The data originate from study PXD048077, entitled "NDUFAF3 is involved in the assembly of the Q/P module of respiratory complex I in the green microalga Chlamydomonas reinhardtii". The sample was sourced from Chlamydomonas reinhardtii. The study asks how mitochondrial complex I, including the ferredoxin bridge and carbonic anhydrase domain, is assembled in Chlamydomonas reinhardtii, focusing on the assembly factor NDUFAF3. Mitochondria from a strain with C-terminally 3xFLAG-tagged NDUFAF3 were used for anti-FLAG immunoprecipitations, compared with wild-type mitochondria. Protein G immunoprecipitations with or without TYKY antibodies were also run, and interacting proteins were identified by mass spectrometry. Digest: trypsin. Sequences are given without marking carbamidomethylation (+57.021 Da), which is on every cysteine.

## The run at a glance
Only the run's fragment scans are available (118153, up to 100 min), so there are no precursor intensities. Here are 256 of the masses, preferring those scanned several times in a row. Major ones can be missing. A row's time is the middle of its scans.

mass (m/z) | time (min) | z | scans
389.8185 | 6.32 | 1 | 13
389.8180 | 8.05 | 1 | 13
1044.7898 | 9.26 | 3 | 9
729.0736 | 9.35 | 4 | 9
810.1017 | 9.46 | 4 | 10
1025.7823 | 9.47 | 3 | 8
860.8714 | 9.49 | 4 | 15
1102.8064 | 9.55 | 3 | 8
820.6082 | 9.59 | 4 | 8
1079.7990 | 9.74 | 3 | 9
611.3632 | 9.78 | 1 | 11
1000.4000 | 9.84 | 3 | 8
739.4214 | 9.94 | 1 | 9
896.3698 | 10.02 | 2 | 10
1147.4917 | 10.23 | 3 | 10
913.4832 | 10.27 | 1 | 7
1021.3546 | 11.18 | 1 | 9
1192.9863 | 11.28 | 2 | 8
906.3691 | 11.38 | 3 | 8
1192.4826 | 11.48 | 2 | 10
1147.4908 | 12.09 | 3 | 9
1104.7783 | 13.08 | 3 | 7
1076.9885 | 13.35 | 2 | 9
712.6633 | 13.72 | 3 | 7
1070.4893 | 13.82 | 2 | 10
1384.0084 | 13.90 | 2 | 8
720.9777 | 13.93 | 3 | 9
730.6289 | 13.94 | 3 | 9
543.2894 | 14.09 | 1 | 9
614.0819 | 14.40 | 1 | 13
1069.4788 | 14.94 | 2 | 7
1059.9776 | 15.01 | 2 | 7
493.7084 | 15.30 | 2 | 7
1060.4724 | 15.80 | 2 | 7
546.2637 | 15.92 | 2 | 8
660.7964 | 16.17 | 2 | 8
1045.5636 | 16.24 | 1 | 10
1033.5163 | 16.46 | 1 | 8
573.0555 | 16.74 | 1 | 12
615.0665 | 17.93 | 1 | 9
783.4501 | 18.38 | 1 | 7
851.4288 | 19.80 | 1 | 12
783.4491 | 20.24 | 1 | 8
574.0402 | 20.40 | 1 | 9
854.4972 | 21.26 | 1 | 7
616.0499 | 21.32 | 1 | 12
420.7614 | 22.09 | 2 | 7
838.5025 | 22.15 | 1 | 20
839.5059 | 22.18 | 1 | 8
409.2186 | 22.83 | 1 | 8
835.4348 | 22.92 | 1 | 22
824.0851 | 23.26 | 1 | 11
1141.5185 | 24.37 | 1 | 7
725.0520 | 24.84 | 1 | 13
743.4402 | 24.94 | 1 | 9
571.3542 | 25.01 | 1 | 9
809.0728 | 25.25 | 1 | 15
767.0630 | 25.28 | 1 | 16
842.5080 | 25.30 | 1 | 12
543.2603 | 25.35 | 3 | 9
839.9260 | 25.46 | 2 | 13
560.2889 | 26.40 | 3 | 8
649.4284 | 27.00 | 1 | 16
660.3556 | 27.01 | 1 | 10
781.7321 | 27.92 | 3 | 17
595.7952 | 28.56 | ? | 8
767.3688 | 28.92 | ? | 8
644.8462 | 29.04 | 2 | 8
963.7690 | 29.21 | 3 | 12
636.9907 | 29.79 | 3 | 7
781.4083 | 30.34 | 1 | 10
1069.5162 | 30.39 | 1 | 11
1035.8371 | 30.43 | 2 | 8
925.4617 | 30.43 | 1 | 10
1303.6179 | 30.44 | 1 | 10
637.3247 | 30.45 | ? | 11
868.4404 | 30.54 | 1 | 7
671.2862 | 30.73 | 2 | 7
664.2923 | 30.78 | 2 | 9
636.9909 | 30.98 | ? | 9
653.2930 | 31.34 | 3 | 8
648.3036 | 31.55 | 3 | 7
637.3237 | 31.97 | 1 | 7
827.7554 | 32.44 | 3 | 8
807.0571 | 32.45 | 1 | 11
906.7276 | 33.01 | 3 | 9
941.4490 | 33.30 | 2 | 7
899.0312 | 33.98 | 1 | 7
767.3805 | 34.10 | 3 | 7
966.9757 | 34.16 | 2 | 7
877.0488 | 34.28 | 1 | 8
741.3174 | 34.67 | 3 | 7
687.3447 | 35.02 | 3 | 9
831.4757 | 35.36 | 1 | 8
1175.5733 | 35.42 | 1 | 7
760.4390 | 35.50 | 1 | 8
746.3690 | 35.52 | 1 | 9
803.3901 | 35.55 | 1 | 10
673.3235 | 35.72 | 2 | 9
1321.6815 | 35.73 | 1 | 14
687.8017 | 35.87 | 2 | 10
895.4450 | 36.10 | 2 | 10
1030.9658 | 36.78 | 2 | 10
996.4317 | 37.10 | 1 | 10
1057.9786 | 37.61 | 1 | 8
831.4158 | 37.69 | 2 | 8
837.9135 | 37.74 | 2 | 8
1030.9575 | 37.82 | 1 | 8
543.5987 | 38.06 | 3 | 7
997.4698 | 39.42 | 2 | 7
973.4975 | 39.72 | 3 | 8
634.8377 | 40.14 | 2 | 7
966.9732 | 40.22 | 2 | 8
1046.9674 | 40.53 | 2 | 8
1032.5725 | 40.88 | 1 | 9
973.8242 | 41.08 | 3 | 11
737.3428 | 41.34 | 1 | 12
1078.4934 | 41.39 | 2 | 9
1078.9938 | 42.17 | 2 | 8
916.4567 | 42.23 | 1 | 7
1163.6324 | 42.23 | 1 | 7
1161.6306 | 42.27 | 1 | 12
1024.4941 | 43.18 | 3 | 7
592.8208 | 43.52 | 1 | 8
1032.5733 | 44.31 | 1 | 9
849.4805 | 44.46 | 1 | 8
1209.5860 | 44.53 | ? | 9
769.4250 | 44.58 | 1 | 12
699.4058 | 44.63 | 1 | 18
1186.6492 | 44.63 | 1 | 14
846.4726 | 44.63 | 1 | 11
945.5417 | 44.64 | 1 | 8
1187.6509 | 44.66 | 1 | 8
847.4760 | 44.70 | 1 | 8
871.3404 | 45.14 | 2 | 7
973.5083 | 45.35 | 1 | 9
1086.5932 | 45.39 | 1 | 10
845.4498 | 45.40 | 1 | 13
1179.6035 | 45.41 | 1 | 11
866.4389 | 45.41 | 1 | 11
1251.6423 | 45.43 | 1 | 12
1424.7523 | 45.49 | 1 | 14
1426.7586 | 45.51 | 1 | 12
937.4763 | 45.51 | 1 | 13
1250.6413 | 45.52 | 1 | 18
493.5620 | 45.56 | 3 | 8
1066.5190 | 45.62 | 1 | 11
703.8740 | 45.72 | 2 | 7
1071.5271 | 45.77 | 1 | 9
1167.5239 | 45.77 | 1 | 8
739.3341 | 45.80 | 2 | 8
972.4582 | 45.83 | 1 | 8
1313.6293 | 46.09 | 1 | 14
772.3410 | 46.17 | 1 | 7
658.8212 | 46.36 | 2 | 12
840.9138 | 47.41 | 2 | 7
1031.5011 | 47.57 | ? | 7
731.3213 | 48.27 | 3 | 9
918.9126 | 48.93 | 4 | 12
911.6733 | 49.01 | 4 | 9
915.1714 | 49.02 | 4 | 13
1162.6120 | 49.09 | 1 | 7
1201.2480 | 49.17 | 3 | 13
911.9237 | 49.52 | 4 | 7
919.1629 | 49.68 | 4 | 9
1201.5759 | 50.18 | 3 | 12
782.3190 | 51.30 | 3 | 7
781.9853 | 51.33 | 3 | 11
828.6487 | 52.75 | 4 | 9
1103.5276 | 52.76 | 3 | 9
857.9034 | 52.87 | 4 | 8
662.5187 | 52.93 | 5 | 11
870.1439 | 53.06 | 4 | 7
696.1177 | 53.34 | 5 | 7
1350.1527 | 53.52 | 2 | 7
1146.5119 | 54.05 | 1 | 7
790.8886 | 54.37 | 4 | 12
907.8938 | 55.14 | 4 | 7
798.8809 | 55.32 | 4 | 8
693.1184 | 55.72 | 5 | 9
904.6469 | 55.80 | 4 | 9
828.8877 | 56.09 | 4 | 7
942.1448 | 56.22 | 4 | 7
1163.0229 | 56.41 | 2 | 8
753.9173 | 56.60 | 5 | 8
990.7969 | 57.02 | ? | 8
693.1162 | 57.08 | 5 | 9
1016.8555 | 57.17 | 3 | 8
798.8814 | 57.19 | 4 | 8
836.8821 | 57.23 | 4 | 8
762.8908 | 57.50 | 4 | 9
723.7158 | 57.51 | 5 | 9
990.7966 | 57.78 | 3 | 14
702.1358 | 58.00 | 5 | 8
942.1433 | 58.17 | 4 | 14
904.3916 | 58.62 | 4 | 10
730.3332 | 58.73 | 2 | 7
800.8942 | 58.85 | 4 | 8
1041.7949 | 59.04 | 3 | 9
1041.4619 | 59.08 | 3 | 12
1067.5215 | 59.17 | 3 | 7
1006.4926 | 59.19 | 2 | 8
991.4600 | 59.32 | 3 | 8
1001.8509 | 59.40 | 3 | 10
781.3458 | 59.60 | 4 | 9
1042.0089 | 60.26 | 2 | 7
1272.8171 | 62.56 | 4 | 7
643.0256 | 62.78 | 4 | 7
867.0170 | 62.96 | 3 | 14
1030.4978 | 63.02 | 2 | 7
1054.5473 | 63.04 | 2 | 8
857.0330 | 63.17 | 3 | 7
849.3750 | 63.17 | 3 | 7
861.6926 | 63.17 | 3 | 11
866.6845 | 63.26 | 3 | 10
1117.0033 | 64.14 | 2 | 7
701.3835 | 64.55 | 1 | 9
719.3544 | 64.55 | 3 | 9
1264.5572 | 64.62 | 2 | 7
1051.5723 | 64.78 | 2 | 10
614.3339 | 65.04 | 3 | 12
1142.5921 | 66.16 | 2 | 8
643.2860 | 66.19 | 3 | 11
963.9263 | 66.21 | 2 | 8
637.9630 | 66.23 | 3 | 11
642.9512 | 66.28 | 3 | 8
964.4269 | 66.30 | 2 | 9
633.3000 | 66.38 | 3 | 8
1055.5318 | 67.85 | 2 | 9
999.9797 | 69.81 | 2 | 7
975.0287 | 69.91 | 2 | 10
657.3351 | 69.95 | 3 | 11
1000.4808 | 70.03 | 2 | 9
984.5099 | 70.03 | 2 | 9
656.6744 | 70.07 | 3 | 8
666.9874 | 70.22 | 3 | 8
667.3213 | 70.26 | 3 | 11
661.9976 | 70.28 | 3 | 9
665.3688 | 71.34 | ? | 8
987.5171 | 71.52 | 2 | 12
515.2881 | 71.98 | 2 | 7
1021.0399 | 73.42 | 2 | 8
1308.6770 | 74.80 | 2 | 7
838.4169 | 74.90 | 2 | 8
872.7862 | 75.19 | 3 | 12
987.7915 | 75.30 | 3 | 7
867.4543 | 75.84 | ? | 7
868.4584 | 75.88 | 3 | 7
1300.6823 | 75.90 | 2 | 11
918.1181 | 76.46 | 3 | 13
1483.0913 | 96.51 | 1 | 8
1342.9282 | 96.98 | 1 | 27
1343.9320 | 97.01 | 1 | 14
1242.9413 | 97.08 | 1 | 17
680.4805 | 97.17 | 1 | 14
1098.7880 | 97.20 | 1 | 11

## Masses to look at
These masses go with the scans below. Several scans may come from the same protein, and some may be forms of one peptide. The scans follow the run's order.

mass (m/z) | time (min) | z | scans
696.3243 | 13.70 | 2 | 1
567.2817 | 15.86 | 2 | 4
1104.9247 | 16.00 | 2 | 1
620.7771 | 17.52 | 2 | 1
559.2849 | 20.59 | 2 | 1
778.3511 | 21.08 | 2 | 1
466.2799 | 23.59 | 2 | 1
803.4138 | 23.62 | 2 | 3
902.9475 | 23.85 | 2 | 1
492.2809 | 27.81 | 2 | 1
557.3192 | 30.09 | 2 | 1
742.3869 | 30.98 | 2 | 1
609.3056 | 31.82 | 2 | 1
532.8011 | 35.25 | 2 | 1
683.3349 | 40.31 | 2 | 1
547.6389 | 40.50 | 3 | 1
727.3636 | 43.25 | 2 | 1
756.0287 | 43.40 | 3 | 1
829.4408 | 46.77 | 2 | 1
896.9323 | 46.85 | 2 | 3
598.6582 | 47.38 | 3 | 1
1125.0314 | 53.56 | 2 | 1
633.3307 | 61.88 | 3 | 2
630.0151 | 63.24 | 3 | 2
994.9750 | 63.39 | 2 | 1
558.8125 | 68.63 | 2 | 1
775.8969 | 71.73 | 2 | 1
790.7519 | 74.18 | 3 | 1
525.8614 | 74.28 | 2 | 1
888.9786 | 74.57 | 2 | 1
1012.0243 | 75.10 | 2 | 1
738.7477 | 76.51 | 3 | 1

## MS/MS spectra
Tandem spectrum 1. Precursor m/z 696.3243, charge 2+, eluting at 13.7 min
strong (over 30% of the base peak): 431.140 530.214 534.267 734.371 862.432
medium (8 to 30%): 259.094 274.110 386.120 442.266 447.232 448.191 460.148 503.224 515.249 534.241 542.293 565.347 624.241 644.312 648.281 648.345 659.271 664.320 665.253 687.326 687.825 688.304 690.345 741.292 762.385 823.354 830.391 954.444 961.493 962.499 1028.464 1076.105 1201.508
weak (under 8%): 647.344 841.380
Ions assigned: {"431.140": "b4", "534.267": "y5", "734.371": "y7", "862.432": "y8", "530.214": "b5", "259.094": "internal EE", "447.232": "y4", "961.493": "y9", "687.326": "prec-H2O++", "1028.464": "b10-H2O", "647.344": "y6"}
Sequences that fit:
1) DGEEVQSISTGNR	very strong, 99%
From: Flagellar radial spoke protein 1 (RSP1, Q27YU0)

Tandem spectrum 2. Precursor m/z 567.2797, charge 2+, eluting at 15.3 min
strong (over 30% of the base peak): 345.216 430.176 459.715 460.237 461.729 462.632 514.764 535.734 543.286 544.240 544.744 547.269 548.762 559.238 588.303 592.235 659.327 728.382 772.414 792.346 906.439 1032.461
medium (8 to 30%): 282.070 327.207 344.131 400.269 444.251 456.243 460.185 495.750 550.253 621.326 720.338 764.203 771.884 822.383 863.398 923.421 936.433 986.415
Ions assigned: {"345.216": "y3", "588.303": "y5", "460.237": "y8++", "659.327": "y6", "772.414": "y7", "327.207": "y3-H2O", "344.131": "b3-H2O", "456.243": "y4-NH3"}
Sequences that fit:
1) DVM[+15.9949]LADQPTK	very strong, 99%
From: 3-oxoacyl-[acyl-carrier-protein] reductase (CHLRE_12g495850v5, A8JDL8)

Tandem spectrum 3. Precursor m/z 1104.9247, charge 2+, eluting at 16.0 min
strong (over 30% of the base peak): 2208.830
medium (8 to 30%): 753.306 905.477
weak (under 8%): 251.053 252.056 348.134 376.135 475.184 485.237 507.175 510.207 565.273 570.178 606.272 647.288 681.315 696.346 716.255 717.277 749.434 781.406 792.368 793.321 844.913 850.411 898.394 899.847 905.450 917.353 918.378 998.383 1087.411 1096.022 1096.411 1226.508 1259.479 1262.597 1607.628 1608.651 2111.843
Ions assigned: {"2208.830": "prec", "376.135": "b4", "1096.411": "prec-NH3++", "792.368": "y7-NH3", "348.134": "a4", "716.255": "b7", "917.353": "y15++", "681.315": "y6", "1607.628": "y13"}
Sequences that fit:
1) TGGCPENCNYCSQSSSWSK	weak, 60%
From: biotin synthase (CHLRE_06g261150v5, A0A2K3DMR7), if the peptide is right

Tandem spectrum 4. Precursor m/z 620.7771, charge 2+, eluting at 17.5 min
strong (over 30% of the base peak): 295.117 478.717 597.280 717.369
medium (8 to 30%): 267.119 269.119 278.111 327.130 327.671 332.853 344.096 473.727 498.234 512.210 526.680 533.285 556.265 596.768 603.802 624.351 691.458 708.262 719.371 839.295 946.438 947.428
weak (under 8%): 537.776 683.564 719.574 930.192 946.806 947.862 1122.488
Ions assigned: {"717.369": "y6", "327.130": "internal NDP", "473.727": "y8++", "946.438": "y8", "533.285": "y4", "708.262": "b6"}
Sequences that fit:
1) MYNDPSMVQR	strong, 90%
From: biotin synthase (CHLRE_06g261150v5, A0A2K3DMR7)

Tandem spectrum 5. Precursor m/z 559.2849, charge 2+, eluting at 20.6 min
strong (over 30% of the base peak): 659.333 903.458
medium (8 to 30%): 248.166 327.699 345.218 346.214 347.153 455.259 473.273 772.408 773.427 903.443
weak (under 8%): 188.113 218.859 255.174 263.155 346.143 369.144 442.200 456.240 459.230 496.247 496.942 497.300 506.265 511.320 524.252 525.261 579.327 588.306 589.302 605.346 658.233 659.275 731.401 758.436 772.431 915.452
Against scan 2, the neutral mass is about 15.99 Da lighter. The peaks in common include scan 2's y3, y5, y6 and y7.
Ions assigned: {"659.333": "y6", "903.458": "y8", "473.273": "y4", "455.259": "y4-H2O", "345.218": "y3", "588.306": "y5", "772.431": "y7", "456.240": "y4-NH3", "459.230": "b4", "346.143": "b3"}
Sequences that fit:
1) DVMLADQPTK	very strong, 99%
From: 3-oxoacyl-[acyl-carrier-protein] reductase (CHLRE_12g495850v5, A8JDL8)

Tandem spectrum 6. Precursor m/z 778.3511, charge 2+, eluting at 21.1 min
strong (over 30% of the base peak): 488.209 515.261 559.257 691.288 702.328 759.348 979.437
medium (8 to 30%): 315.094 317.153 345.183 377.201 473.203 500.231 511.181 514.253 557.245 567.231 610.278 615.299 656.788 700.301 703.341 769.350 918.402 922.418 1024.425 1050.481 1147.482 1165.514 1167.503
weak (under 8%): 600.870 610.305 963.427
Ions assigned: {"979.437": "y9", "759.348": "y7", "559.257": "b6-H2O", "702.328": "y6", "488.209": "b5-H2O", "691.288": "b14++", "656.788": "y12++", "700.301": "y13++", "615.299": "y5", "514.253": "y4", "922.418": "y8", "1024.425": "b11-H2O", "377.201": "y3", "1050.481": "y10", "1165.514": "y11", "769.350": "prec-H2O++", "1147.482": "y11-H2O"}
Sequences that fit:
1) VGSFDAGYGSTHMAR	very strong, 99%
From: 1,4-dihydroxy-2-naphthoyl-CoA synthase (CHLRE_02g114250v5, A0A2K3E365)

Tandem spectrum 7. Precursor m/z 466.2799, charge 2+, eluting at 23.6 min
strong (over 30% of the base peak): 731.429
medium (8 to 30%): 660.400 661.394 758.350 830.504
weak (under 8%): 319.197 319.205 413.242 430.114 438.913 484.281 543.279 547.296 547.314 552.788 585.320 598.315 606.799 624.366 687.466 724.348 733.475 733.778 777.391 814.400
Ions assigned: {"731.429": "y7", "660.400": "y6", "830.504": "y8", "319.197": "y3", "547.314": "y5", "413.242": "internal VALE"}
Sequences that fit:
1) TVALEVATK	very strong, 99%
From: 3-oxoacyl-[acyl-carrier-protein] reductase (CHLRE_12g495850v5, A8JDL8)

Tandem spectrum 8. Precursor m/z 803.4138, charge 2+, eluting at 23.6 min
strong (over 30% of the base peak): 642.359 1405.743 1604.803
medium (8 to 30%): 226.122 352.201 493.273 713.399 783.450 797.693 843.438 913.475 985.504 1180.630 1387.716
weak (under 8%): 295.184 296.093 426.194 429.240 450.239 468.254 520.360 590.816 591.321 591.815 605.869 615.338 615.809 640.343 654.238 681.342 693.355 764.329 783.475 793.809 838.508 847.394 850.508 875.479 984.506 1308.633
Ions assigned: {"1405.743": "y14", "642.359": "y6", "1387.716": "y14-H2O", "1180.630": "y12", "713.399": "y7", "913.475": "y9", "985.504": "y10 13C", "493.273": "internal PQPVA", "984.506": "y10", "693.355": "b7", "591.321": "y12++ 13C", "590.816": "y12++", "426.194": "b4"}
Sequences that fit:
1) AEPQPVAAEAPSSVPR	strong, 90%
From: biotin synthase (CHLRE_06g261150v5, A0A2K3DMR7)

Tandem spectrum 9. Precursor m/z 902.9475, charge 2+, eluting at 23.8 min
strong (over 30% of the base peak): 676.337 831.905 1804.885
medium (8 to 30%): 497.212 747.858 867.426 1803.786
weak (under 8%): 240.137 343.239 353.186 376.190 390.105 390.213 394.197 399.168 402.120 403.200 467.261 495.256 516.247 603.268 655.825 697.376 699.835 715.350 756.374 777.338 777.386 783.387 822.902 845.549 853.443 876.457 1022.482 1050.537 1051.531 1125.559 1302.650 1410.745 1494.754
Ions assigned: {"1804.885": "prec", "831.905": "y18++", "676.337": "y8", "747.858": "y16++", "867.426": "y19++", "783.387": "y17++", "822.902": "y18-H2O++", "1051.531": "y12 13C", "876.457": "y10", "467.261": "a6", "777.386": "y9", "240.137": "b3", "495.256": "b6", "655.825": "y14++", "1050.537": "y12", "390.213": "b5-H2O", "376.190": "y4"}
Sequences that fit:
1) AAPAPSPYSSVTGATASGGR	very strong, 99%
From: Uncharacterized protein (CHLRE_11g467701v5, A0A2K3D7R6)

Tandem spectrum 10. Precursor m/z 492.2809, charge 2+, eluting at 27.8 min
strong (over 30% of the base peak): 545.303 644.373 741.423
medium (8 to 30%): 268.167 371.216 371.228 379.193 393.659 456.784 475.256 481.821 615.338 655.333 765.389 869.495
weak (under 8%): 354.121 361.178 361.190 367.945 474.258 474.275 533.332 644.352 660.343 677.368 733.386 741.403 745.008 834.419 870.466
Ions assigned: {"741.423": "y7", "545.303": "y5", "644.373": "y6", "268.167": "internal PVA", "371.216": "y7++", "361.178": "y3", "870.466": "y8"}
Sequences that fit:
1) LEPVALGER	very strong, 99%
From: Cilia- and flagella-associated protein 65 (CFAP65, A8JFU2)

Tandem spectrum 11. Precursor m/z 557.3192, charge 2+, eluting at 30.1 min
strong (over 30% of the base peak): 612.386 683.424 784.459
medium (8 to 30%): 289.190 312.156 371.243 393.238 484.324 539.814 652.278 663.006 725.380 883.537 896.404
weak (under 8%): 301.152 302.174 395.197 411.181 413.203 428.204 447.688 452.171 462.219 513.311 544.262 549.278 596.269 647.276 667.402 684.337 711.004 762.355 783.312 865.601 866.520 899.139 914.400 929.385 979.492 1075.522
Ions assigned: {"784.459": "y7", "683.424": "y6", "612.386": "y5", "883.537": "y8", "371.243": "y3", "484.324": "y4", "312.156": "b3-H2O", "725.380": "b7-H2O", "413.203": "b4-H2O", "302.174": "a3", "301.152": "internal TAQ", "866.520": "y8-NH3"}
Sequences that fit:
1) ETVTAQLPVR	very strong, 99%
From: Cilia- and flagella-associated protein 65 (CFAP65, A8JFU2)

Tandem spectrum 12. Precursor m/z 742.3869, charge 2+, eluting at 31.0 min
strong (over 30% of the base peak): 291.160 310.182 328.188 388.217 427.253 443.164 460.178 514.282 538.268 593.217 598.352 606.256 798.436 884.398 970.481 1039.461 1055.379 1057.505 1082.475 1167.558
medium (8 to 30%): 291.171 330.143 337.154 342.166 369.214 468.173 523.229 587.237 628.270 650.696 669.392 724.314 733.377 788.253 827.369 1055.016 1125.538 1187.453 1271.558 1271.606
Ions assigned: {"388.217": "y4", "1057.505": "y11", "328.188": "b3", "427.253": "b4", "598.352": "y6", "970.481": "y10", "798.436": "y8", "514.282": "b5", "291.171": "y3", "733.377": "prec-H2O++", "669.392": "y7", "1271.606": "y13"}
Sequences that fit:
1) LVDVSN[+0.9840]GEAPLPGSK	strong, 90%
From: Flagellar radial spoke protein 1 (RSP1, Q27YU0)

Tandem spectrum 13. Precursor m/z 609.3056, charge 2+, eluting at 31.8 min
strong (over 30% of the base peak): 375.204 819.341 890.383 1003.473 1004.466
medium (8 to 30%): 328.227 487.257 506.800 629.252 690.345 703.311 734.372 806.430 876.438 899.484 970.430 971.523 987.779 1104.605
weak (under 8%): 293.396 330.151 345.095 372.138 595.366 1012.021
Ions assigned: {"890.383": "y8", "1003.473": "y9", "819.341": "y7", "375.204": "y3", "328.227": "b3"}
Sequences that fit:
1) TILADVDDEAR	strong, 90%
From: Uncharacterized protein (CHLRE_11g467701v5, A0A2K3D7R6)

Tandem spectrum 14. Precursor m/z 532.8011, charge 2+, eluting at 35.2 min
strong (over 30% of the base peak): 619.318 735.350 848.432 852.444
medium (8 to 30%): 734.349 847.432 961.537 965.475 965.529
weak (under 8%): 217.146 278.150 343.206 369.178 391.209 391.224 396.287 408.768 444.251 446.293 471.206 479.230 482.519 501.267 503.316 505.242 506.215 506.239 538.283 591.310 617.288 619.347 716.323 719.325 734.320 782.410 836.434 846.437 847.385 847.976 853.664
Ions assigned: {"852.444": "y8", "619.318": "b6", "965.529": "y9", "503.316": "y5", "391.209": "y7++", "591.310": "a6", "446.293": "y4"}
Sequences that fit:
1) VLADYGVLSK	weak, 60%
From: Flagellar radial spoke protein 1 (RSP1, Q27YU0), if the peptide is right

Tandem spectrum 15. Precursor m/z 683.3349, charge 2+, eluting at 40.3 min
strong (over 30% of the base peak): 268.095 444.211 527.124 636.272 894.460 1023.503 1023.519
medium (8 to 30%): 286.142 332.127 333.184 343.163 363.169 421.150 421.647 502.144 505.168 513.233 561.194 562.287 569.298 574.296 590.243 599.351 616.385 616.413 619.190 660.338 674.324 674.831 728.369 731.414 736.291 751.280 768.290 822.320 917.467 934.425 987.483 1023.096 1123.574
Ions assigned: {"894.460": "y8", "1023.503": "y9", "674.324": "prec-H2O++", "674.831": "prec-NH3++", "616.385": "y6", "599.351": "y6-NH3", "286.142": "internal GDI", "731.414": "y7", "934.425": "b9", "343.163": "b4", "333.184": "y3"}
Sequences that fit:
1) GGDIEYDALVSAR	very strong, 99%
From: Cilia- and flagella-associated protein 65 (CFAP65, A8JFU2)

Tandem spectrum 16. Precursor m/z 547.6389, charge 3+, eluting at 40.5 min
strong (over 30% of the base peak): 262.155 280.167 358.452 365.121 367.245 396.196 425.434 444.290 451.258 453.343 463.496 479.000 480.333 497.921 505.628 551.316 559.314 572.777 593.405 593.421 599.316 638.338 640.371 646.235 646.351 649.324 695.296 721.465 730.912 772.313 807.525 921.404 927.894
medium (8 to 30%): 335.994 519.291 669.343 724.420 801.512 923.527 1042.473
Ions assigned: {"646.351": "y6", "721.465": "b6", "444.290": "y4", "572.777": "y10-NH3++", "367.245": "b3", "280.167": "y5++", "480.333": "b4", "599.316": "b10++", "559.314": "y5", "593.421": "b5"}
Sequences that fit:
1) RPLLLQNCSDGVLR	very strong, 99%
From: Cilia- and flagella-associated protein 65 (CFAP65, A8JFU2)

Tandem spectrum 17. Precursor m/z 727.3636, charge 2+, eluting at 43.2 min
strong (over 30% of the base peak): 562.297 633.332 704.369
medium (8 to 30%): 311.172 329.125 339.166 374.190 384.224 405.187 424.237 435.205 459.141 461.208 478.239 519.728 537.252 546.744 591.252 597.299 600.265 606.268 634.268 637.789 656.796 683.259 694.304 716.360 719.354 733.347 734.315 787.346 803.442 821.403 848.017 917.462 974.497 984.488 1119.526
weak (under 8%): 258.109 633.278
Ions assigned: {"704.369": "y8", "562.297": "y6", "633.332": "y7", "974.497": "y11", "537.252": "b5", "803.442": "y9", "634.268": "b6-NH3", "917.462": "y10", "821.403": "b8", "633.278": "b6-H2O"}
Sequences that fit:
1) AFNFGNVAAGATASR	strong, 90%
From: Cilia- and flagella-associated protein 65 (CFAP65, A8JFU2)

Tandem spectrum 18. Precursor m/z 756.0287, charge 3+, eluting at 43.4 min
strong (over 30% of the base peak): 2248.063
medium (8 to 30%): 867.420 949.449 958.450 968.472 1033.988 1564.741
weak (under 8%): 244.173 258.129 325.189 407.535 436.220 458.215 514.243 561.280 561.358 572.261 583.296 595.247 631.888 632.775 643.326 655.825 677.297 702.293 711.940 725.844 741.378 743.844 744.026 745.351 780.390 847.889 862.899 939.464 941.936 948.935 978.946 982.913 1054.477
Ions assigned: {"968.472": "y8", "1033.988": "y18++", "867.420": "y7", "948.935": "y16++", "780.390": "y6", "862.899": "y14++", "743.844": "b14++", "583.296": "b11-H2O++", "655.825": "y11++", "847.889": "b16-H2O++"}
Sequences that fit:
1) QAGLTAYNHNLDTSPEFYPK	strong, 90%
From: biotin synthase (CHLRE_06g261150v5, A0A2K3DMR7)

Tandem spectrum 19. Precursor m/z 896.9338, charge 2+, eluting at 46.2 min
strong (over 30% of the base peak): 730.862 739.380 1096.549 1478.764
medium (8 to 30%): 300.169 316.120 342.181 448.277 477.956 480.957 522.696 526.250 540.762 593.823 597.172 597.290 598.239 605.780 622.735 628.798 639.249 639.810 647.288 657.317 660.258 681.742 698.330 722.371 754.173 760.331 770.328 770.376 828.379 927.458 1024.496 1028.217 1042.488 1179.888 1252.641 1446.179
Ions assigned: {"739.380": "y14++", "730.862": "y14-NH3++", "1096.549": "y10", "698.330": "y6", "597.290": "y5", "1252.641": "y12", "1024.496": "b10", "598.239": "b6", "526.250": "y4"}
Sequences that fit:
1) DAEPQGVDLVATAYTDK	very strong, 99%
From: Cilia- and flagella-associated protein 65 (CFAP65, A8JFU2)

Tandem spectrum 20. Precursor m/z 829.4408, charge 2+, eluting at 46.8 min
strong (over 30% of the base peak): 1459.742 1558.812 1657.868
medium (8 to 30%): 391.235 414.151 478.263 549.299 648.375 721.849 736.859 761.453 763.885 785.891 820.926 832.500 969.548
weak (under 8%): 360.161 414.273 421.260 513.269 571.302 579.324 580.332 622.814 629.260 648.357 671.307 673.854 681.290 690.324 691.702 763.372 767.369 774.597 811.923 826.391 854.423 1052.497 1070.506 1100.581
Ions assigned: {"1657.868": "prec", "1459.742": "y14", "1558.812": "y15", "648.375": "y6", "391.235": "y3", "549.299": "y5", "969.548": "y9", "761.453": "y7", "721.849": "y14-NH3++", "832.500": "y8", "820.926": "prec-NH3++", "478.263": "y4", "826.391": "b8", "671.307": "b7-H2O", "673.854": "b14-H2O++", "1100.581": "y10", "622.814": "y12++"}
Sequences that fit:
1) VVNTGSMHALVASPFK	very strong, 99%
From: 3-oxoacyl-[acyl-carrier-protein] reductase (CHLRE_12g495850v5, A8JDL8)

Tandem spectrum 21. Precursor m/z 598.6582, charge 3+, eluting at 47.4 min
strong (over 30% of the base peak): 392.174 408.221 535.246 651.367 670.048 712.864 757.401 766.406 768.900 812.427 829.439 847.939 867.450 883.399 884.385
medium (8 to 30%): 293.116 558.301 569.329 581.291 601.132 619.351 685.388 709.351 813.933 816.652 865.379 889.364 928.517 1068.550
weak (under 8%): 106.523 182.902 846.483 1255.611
Ions assigned: {"651.367": "y5", "812.427": "y14++", "867.450": "y7", "768.900": "y13++", "766.406": "y6", "847.939": "y15++", "685.388": "b7"}
Sequences that fit:
1) VASLGKEELTDVIYEK	strong, 90%
From: 1,4-dihydroxy-2-naphthoyl-CoA synthase (CHLRE_02g114250v5, A0A2K3E365)

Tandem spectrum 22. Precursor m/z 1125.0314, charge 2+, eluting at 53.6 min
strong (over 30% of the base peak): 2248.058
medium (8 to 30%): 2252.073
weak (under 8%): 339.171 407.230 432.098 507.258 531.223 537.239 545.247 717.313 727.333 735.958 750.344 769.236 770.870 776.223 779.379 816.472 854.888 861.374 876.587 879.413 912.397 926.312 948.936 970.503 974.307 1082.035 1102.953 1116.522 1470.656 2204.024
Ions assigned: {"1116.522": "prec-NH3++", "507.258": "b6-H2O", "407.230": "y3", "948.936": "y16++"}
Sequences that fit:
1) [-17.0265]-QAGLTAYNHNLDTSPEFYPK	weak, 60%
From: biotin synthase (CHLRE_06g261150v5, A0A2K3DMR7), if the peptide is right

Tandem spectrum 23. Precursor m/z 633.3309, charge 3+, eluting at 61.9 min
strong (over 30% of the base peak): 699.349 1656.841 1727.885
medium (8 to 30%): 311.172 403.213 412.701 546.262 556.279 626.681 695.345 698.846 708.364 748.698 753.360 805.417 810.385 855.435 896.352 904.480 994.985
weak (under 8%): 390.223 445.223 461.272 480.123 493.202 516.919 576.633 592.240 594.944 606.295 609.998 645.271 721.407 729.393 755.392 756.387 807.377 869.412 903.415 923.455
Ions assigned: {"1727.885": "y15", "1656.841": "y14", "699.349": "y12++ 13C", "698.846": "y12++", "708.364": "y6", "805.417": "y7", "904.480": "y8", "311.172": "y5++", "403.213": "y7++", "855.435": "y15-H2O++", "576.633": "y15+++", "493.202": "internal PEHE", "755.392": "y13++"}
Sequences that fit:
1) AVAFLPEHEVPSFAEVR	very strong, 99%
From: Cilia- and flagella-associated protein 65 (CFAP65, A8JFU2)

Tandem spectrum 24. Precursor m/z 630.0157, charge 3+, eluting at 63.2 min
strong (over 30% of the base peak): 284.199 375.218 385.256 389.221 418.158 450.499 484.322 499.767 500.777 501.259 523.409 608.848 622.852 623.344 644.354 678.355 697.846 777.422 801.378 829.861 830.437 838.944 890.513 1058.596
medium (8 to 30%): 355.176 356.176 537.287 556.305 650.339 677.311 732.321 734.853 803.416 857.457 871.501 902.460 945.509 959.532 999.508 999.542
Ions assigned: {"644.354": "y5", "777.422": "b7", "678.355": "b6", "890.513": "b8", "389.221": "b7++", "1058.596": "b10", "830.437": "y6", "622.852": "b11++", "284.199": "b3", "499.767": "y8++", "385.256": "y3", "484.322": "y4", "857.457": "b15++", "556.305": "y9++", "355.176": "internal PAW"}
Sequences that fit:
1) LVAEHQVLPAWCVPLR	very strong, 99%
From: Cilia- and flagella-associated protein 65 (CFAP65, A8JFU2)

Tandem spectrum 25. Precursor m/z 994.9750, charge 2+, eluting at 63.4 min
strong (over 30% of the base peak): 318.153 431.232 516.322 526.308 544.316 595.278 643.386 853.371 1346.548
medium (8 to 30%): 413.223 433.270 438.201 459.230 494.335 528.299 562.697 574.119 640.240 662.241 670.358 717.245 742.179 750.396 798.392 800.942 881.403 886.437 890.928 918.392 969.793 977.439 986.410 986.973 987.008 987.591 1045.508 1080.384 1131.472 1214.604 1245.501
Ions assigned: {"431.232": "b4", "318.153": "b3", "643.386": "b6", "595.278": "y5", "1346.548": "y11", "853.371": "y7", "544.316": "b5", "526.308": "b5-H2O", "516.322": "a5", "1245.501": "y10", "1131.472": "y9", "413.223": "b4-H2O"}
Sequences that fit:
1) SMVLLVTNYDEEN[+0.9840]GFTR	strong, 90%
From: Flagellar radial spoke protein 1 (RSP1, Q27YU0)

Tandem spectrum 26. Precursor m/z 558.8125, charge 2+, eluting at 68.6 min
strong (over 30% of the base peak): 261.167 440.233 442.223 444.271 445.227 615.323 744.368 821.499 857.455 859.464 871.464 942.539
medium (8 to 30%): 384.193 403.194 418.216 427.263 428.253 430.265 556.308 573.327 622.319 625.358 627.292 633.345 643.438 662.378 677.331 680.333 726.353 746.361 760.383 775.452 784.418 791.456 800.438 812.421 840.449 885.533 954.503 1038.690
Ions assigned: {"857.455": "b9", "859.464": "y8", "744.368": "b8", "430.265": "y4", "726.353": "b8-H2O", "556.308": "b6"}
Sequences that fit:
1) TGVQAVMGLLQ	very strong, 98%
From: Glutathione S-transferase 3, mitochondrial (CHLRE_12g559800v5, A8JHR4)

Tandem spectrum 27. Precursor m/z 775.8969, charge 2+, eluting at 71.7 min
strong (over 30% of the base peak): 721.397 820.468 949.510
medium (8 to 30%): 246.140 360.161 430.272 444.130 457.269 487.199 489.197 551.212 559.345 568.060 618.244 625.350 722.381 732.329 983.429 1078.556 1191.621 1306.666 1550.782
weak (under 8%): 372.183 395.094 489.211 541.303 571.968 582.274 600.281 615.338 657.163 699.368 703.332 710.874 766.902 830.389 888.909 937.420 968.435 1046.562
Ions assigned: {"721.397": "y6", "949.510": "y8", "820.468": "y7", "1078.556": "y9", "360.161": "b3", "430.272": "y4", "1550.782": "prec", "1306.666": "y11", "1191.621": "y10", "830.389": "b7", "766.902": "prec-H2O++", "541.303": "y5-NH3"}
Sequences that fit:
1) LMDLEEVYQAALR	very strong, 99%
From: biotin synthase (CHLRE_06g261150v5, A0A2K3DMR7)

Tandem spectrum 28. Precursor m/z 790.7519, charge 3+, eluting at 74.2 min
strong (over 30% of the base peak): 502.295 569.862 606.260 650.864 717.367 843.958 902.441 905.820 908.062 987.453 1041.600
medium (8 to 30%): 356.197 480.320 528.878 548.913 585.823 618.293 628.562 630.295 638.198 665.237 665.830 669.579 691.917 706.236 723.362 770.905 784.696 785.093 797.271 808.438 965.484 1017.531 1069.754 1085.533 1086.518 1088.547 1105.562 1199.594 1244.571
Ions assigned: {"1041.600": "y9", "902.441": "b10", "502.295": "y4", "843.958": "y15++", "585.823": "y10++", "808.438": "y14++"}
Sequences that fit:
1) GAGVDNVAAFIGQEPDTIINQLK	strong, 90%
From: Flagellar radial spoke protein 1 (RSP1, Q27YU0)

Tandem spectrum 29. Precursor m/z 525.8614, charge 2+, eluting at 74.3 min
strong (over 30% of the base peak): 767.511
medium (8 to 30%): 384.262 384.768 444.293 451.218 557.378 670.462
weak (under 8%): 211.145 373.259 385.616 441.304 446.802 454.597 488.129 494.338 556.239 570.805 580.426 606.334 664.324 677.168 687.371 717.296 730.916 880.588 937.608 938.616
Ions assigned: {"767.511": "y7", "557.378": "y5", "670.462": "y6", "444.293": "y4", "384.262": "y7++", "880.588": "y8", "211.145": "internal LP", "494.338": "b5", "373.259": "y3", "937.608": "y9"}
Sequences that fit:
1) LGLPLLAVVR	strong, 90%
From: Acetyl-CoA C-acetyltransferase (CHLRE_02g146050v5, A0A2K3E3R4)

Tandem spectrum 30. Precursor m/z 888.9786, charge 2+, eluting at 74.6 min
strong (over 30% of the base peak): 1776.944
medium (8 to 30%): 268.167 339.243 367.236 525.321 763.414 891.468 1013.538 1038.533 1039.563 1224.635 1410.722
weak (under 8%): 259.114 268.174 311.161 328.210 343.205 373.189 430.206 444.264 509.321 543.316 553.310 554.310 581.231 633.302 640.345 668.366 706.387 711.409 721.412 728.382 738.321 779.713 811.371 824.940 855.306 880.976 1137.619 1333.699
Ions assigned: {"1776.944": "prec", "763.414": "y7", "367.236": "b4", "1038.533": "y9", "891.468": "y8", "1224.635": "y11", "1410.722": "y12", "525.321": "y5-H2O", "268.167": "b3", "721.412": "b7-H2O", "444.264": "y4", "640.345": "b6", "1137.619": "y10", "343.205": "y3", "543.316": "y5", "553.310": "b5", "1333.699": "b12", "430.206": "internal GVWS", "706.387": "y6", "373.189": "internal VWS"}
Sequences that fit:
1) PIGVWSVFQGYVTPAR	very strong, 99%
From: Mitochondrial ubiquinol-cytochrome c oxidoreductase subunit 10 (CHLRE_09g409150v5, A8J4K5)

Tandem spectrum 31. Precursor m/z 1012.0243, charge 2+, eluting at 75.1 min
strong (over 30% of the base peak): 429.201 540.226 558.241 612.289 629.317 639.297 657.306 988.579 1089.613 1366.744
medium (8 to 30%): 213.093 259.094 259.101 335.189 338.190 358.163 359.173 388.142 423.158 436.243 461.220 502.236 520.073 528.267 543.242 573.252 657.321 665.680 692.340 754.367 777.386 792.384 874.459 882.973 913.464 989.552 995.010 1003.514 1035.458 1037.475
Ions assigned: {"988.579": "y8", "429.201": "b4", "558.241": "b5", "657.306": "b6", "540.226": "b5-H2O", "639.297": "b6-H2O", "629.317": "a6", "1366.744": "y11", "1089.613": "y9", "259.094": "b2", "882.973": "y15++", "1035.458": "b9", "1003.514": "prec-NH3++", "874.459": "y15-NH3++", "358.163": "b3"}
Sequences that fit:
1) EEVAEVYNTPLLDLVYR	strong, 90%
From: biotin synthase (CHLRE_06g261150v5, A0A2K3DMR7)

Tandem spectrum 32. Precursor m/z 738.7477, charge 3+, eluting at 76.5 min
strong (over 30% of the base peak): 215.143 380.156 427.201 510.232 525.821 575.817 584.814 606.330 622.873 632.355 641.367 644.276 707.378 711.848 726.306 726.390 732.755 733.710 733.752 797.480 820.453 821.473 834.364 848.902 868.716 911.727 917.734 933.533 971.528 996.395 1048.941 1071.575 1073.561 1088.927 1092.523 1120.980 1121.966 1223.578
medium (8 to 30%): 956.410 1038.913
Ions assigned: {"606.330": "y6", "933.533": "y9", "641.367": "b11++", "707.378": "y7", "732.755": "prec-H2O+++", "632.355": "b11-H2O++", "821.473": "b7-H2O", "584.814": "b10++", "1071.575": "b9", "726.390": "b6", "622.873": "y12++", "820.453": "y8", "575.817": "b10-H2O++"}
Sequences that fit:
1) VMRPLELMTPLLITPGFTGK	strong, 90%
From: Peroxisomal biogenesis factor 11 (CHLRE_06g263300v5, A0A2K3DMT5)

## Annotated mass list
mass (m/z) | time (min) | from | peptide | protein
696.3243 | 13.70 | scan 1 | DGEEVQSISTGNR | RSP1
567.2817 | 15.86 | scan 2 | DVM[+15.9949]LADQPTK | 3-oxoacyl-[acyl-carrier-protein] reductase (A8JDL8)
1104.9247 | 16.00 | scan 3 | TGGCPENCNYCSQSSSWSK (uncertain) | biotin synthase (A0A2K3DMR7), if the peptide is right
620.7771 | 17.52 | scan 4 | MYNDPSMVQR | biotin synthase (A0A2K3DMR7)
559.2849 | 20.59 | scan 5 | DVMLADQPTK | 3-oxoacyl-[acyl-carrier-protein] reductase (A8JDL8)
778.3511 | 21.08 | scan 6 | VGSFDAGYGSTHMAR | 1,4-dihydroxy-2-naphthoyl-CoA synthase (A0A2K3E365)
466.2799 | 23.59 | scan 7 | TVALEVATK | 3-oxoacyl-[acyl-carrier-protein] reductase (A8JDL8)
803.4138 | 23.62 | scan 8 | AEPQPVAAEAPSSVPR | biotin synthase (A0A2K3DMR7)
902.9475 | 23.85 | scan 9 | AAPAPSPYSSVTGATASGGR | Uncharacterized protein (A0A2K3D7R6)
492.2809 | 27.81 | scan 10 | LEPVALGER | CFAP65
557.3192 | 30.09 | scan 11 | ETVTAQLPVR | CFAP65
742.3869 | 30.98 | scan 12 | LVDVSN[+0.9840]GEAPLPGSK | RSP1
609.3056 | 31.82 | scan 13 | TILADVDDEAR | Uncharacterized protein (A0A2K3D7R6)
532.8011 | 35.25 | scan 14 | VLADYGVLSK (uncertain) | RSP1, if the peptide is right
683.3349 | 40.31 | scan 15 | GGDIEYDALVSAR | CFAP65
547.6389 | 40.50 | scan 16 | RPLLLQNCSDGVLR | CFAP65
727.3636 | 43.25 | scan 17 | AFNFGNVAAGATASR | CFAP65
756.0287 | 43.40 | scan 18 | QAGLTAYNHNLDTSPEFYPK | biotin synthase (A0A2K3DMR7)
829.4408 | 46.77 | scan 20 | VVNTGSMHALVASPFK | 3-oxoacyl-[acyl-carrier-protein] reductase (A8JDL8)
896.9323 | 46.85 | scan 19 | DAEPQGVDLVATAYTDK | CFAP65
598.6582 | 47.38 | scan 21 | VASLGKEELTDVIYEK | 1,4-dihydroxy-2-naphthoyl-CoA synthase (A0A2K3E365)
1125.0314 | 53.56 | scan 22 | [-17.0265]-QAGLTAYNHNLDTSPEFYPK (uncertain) | biotin synthase (A0A2K3DMR7), if the peptide is right
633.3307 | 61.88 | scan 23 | AVAFLPEHEVPSFAEVR | CFAP65
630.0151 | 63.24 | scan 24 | LVAEHQVLPAWCVPLR | CFAP65
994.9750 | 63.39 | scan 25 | SMVLLVTNYDEEN[+0.9840]GFTR | RSP1
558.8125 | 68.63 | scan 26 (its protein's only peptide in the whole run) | TGVQAVMGLLQ | Glutathione S-transferase 3, mitochondrial (A8JHR4) (rests on one peptide)
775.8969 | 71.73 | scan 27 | LMDLEEVYQAALR | biotin synthase (A0A2K3DMR7)
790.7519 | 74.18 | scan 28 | GAGVDNVAAFIGQEPDTIINQLK | RSP1
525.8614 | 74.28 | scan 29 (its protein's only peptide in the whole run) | LGLPLLAVVR | Acetyl-CoA C-acetyltransferase (A0A2K3E3R4) (rests on one peptide)
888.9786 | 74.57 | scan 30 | PIGVWSVFQGYVTPAR | Mitochondrial ubiquinol-cytochrome c oxidoreductase subunit 10 (A8J4K5)
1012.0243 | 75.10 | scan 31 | EEVAEVYNTPLLDLVYR | biotin synthase (A0A2K3DMR7)
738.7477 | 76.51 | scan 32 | VMRPLELMTPLLITPGFTGK | Peroxisomal biogenesis factor 11 (A0A2K3DMT5)

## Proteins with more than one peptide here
- Scans 1, 12, 25 and 28: 4 peptides of Flagellar radial spoke protein 1 (RSP1, Q27YU0). These scans cover residues 279-291, 368-384, 392-406 and 467-489 of its 814 residues. Scan 14 may belong here too.
- Scans 2, 5, 7 and 20: 3 peptides of 3-oxoacyl-[acyl-carrier-protein] reductase (CHLRE_12g495850v5, A8JDL8). These scans cover residues 143-158, 174-182 and 220-229 of its 266 residues.
- Scans 4, 8, 18, 27 and 31: 5 peptides of biotin synthase (CHLRE_06g261150v5, A0A2K3DMR7). These scans cover residues 37-52, 67-83, 90-99, 134-146 and 206-225 of its 439 residues. Scans 3 and 22 may belong here too.
- Scans 6 and 21: 2 peptides of 1,4-dihydroxy-2-naphthoyl-CoA synthase (CHLRE_02g114250v5, A0A2K3E365). These scans cover residues 88-103 and 232-246 of its 358 residues.
- Scans 9 and 13: 2 peptides of Uncharacterized protein (CHLRE_11g467701v5, A0A2K3D7R6). These scans cover residues 214-224 and 575-594 of its 774 residues.
- Scans 10, 11, 15, 16, 17, 19, 23 and 24: 8 peptides of Cilia- and flagella-associated protein 65 (CFAP65, A8JFU2). These scans cover residues 155-164, 348-362, 427-443, 594-609, 904-917, 1263-1271, 1959-1971 and 1990-2006 of its 2118 residues.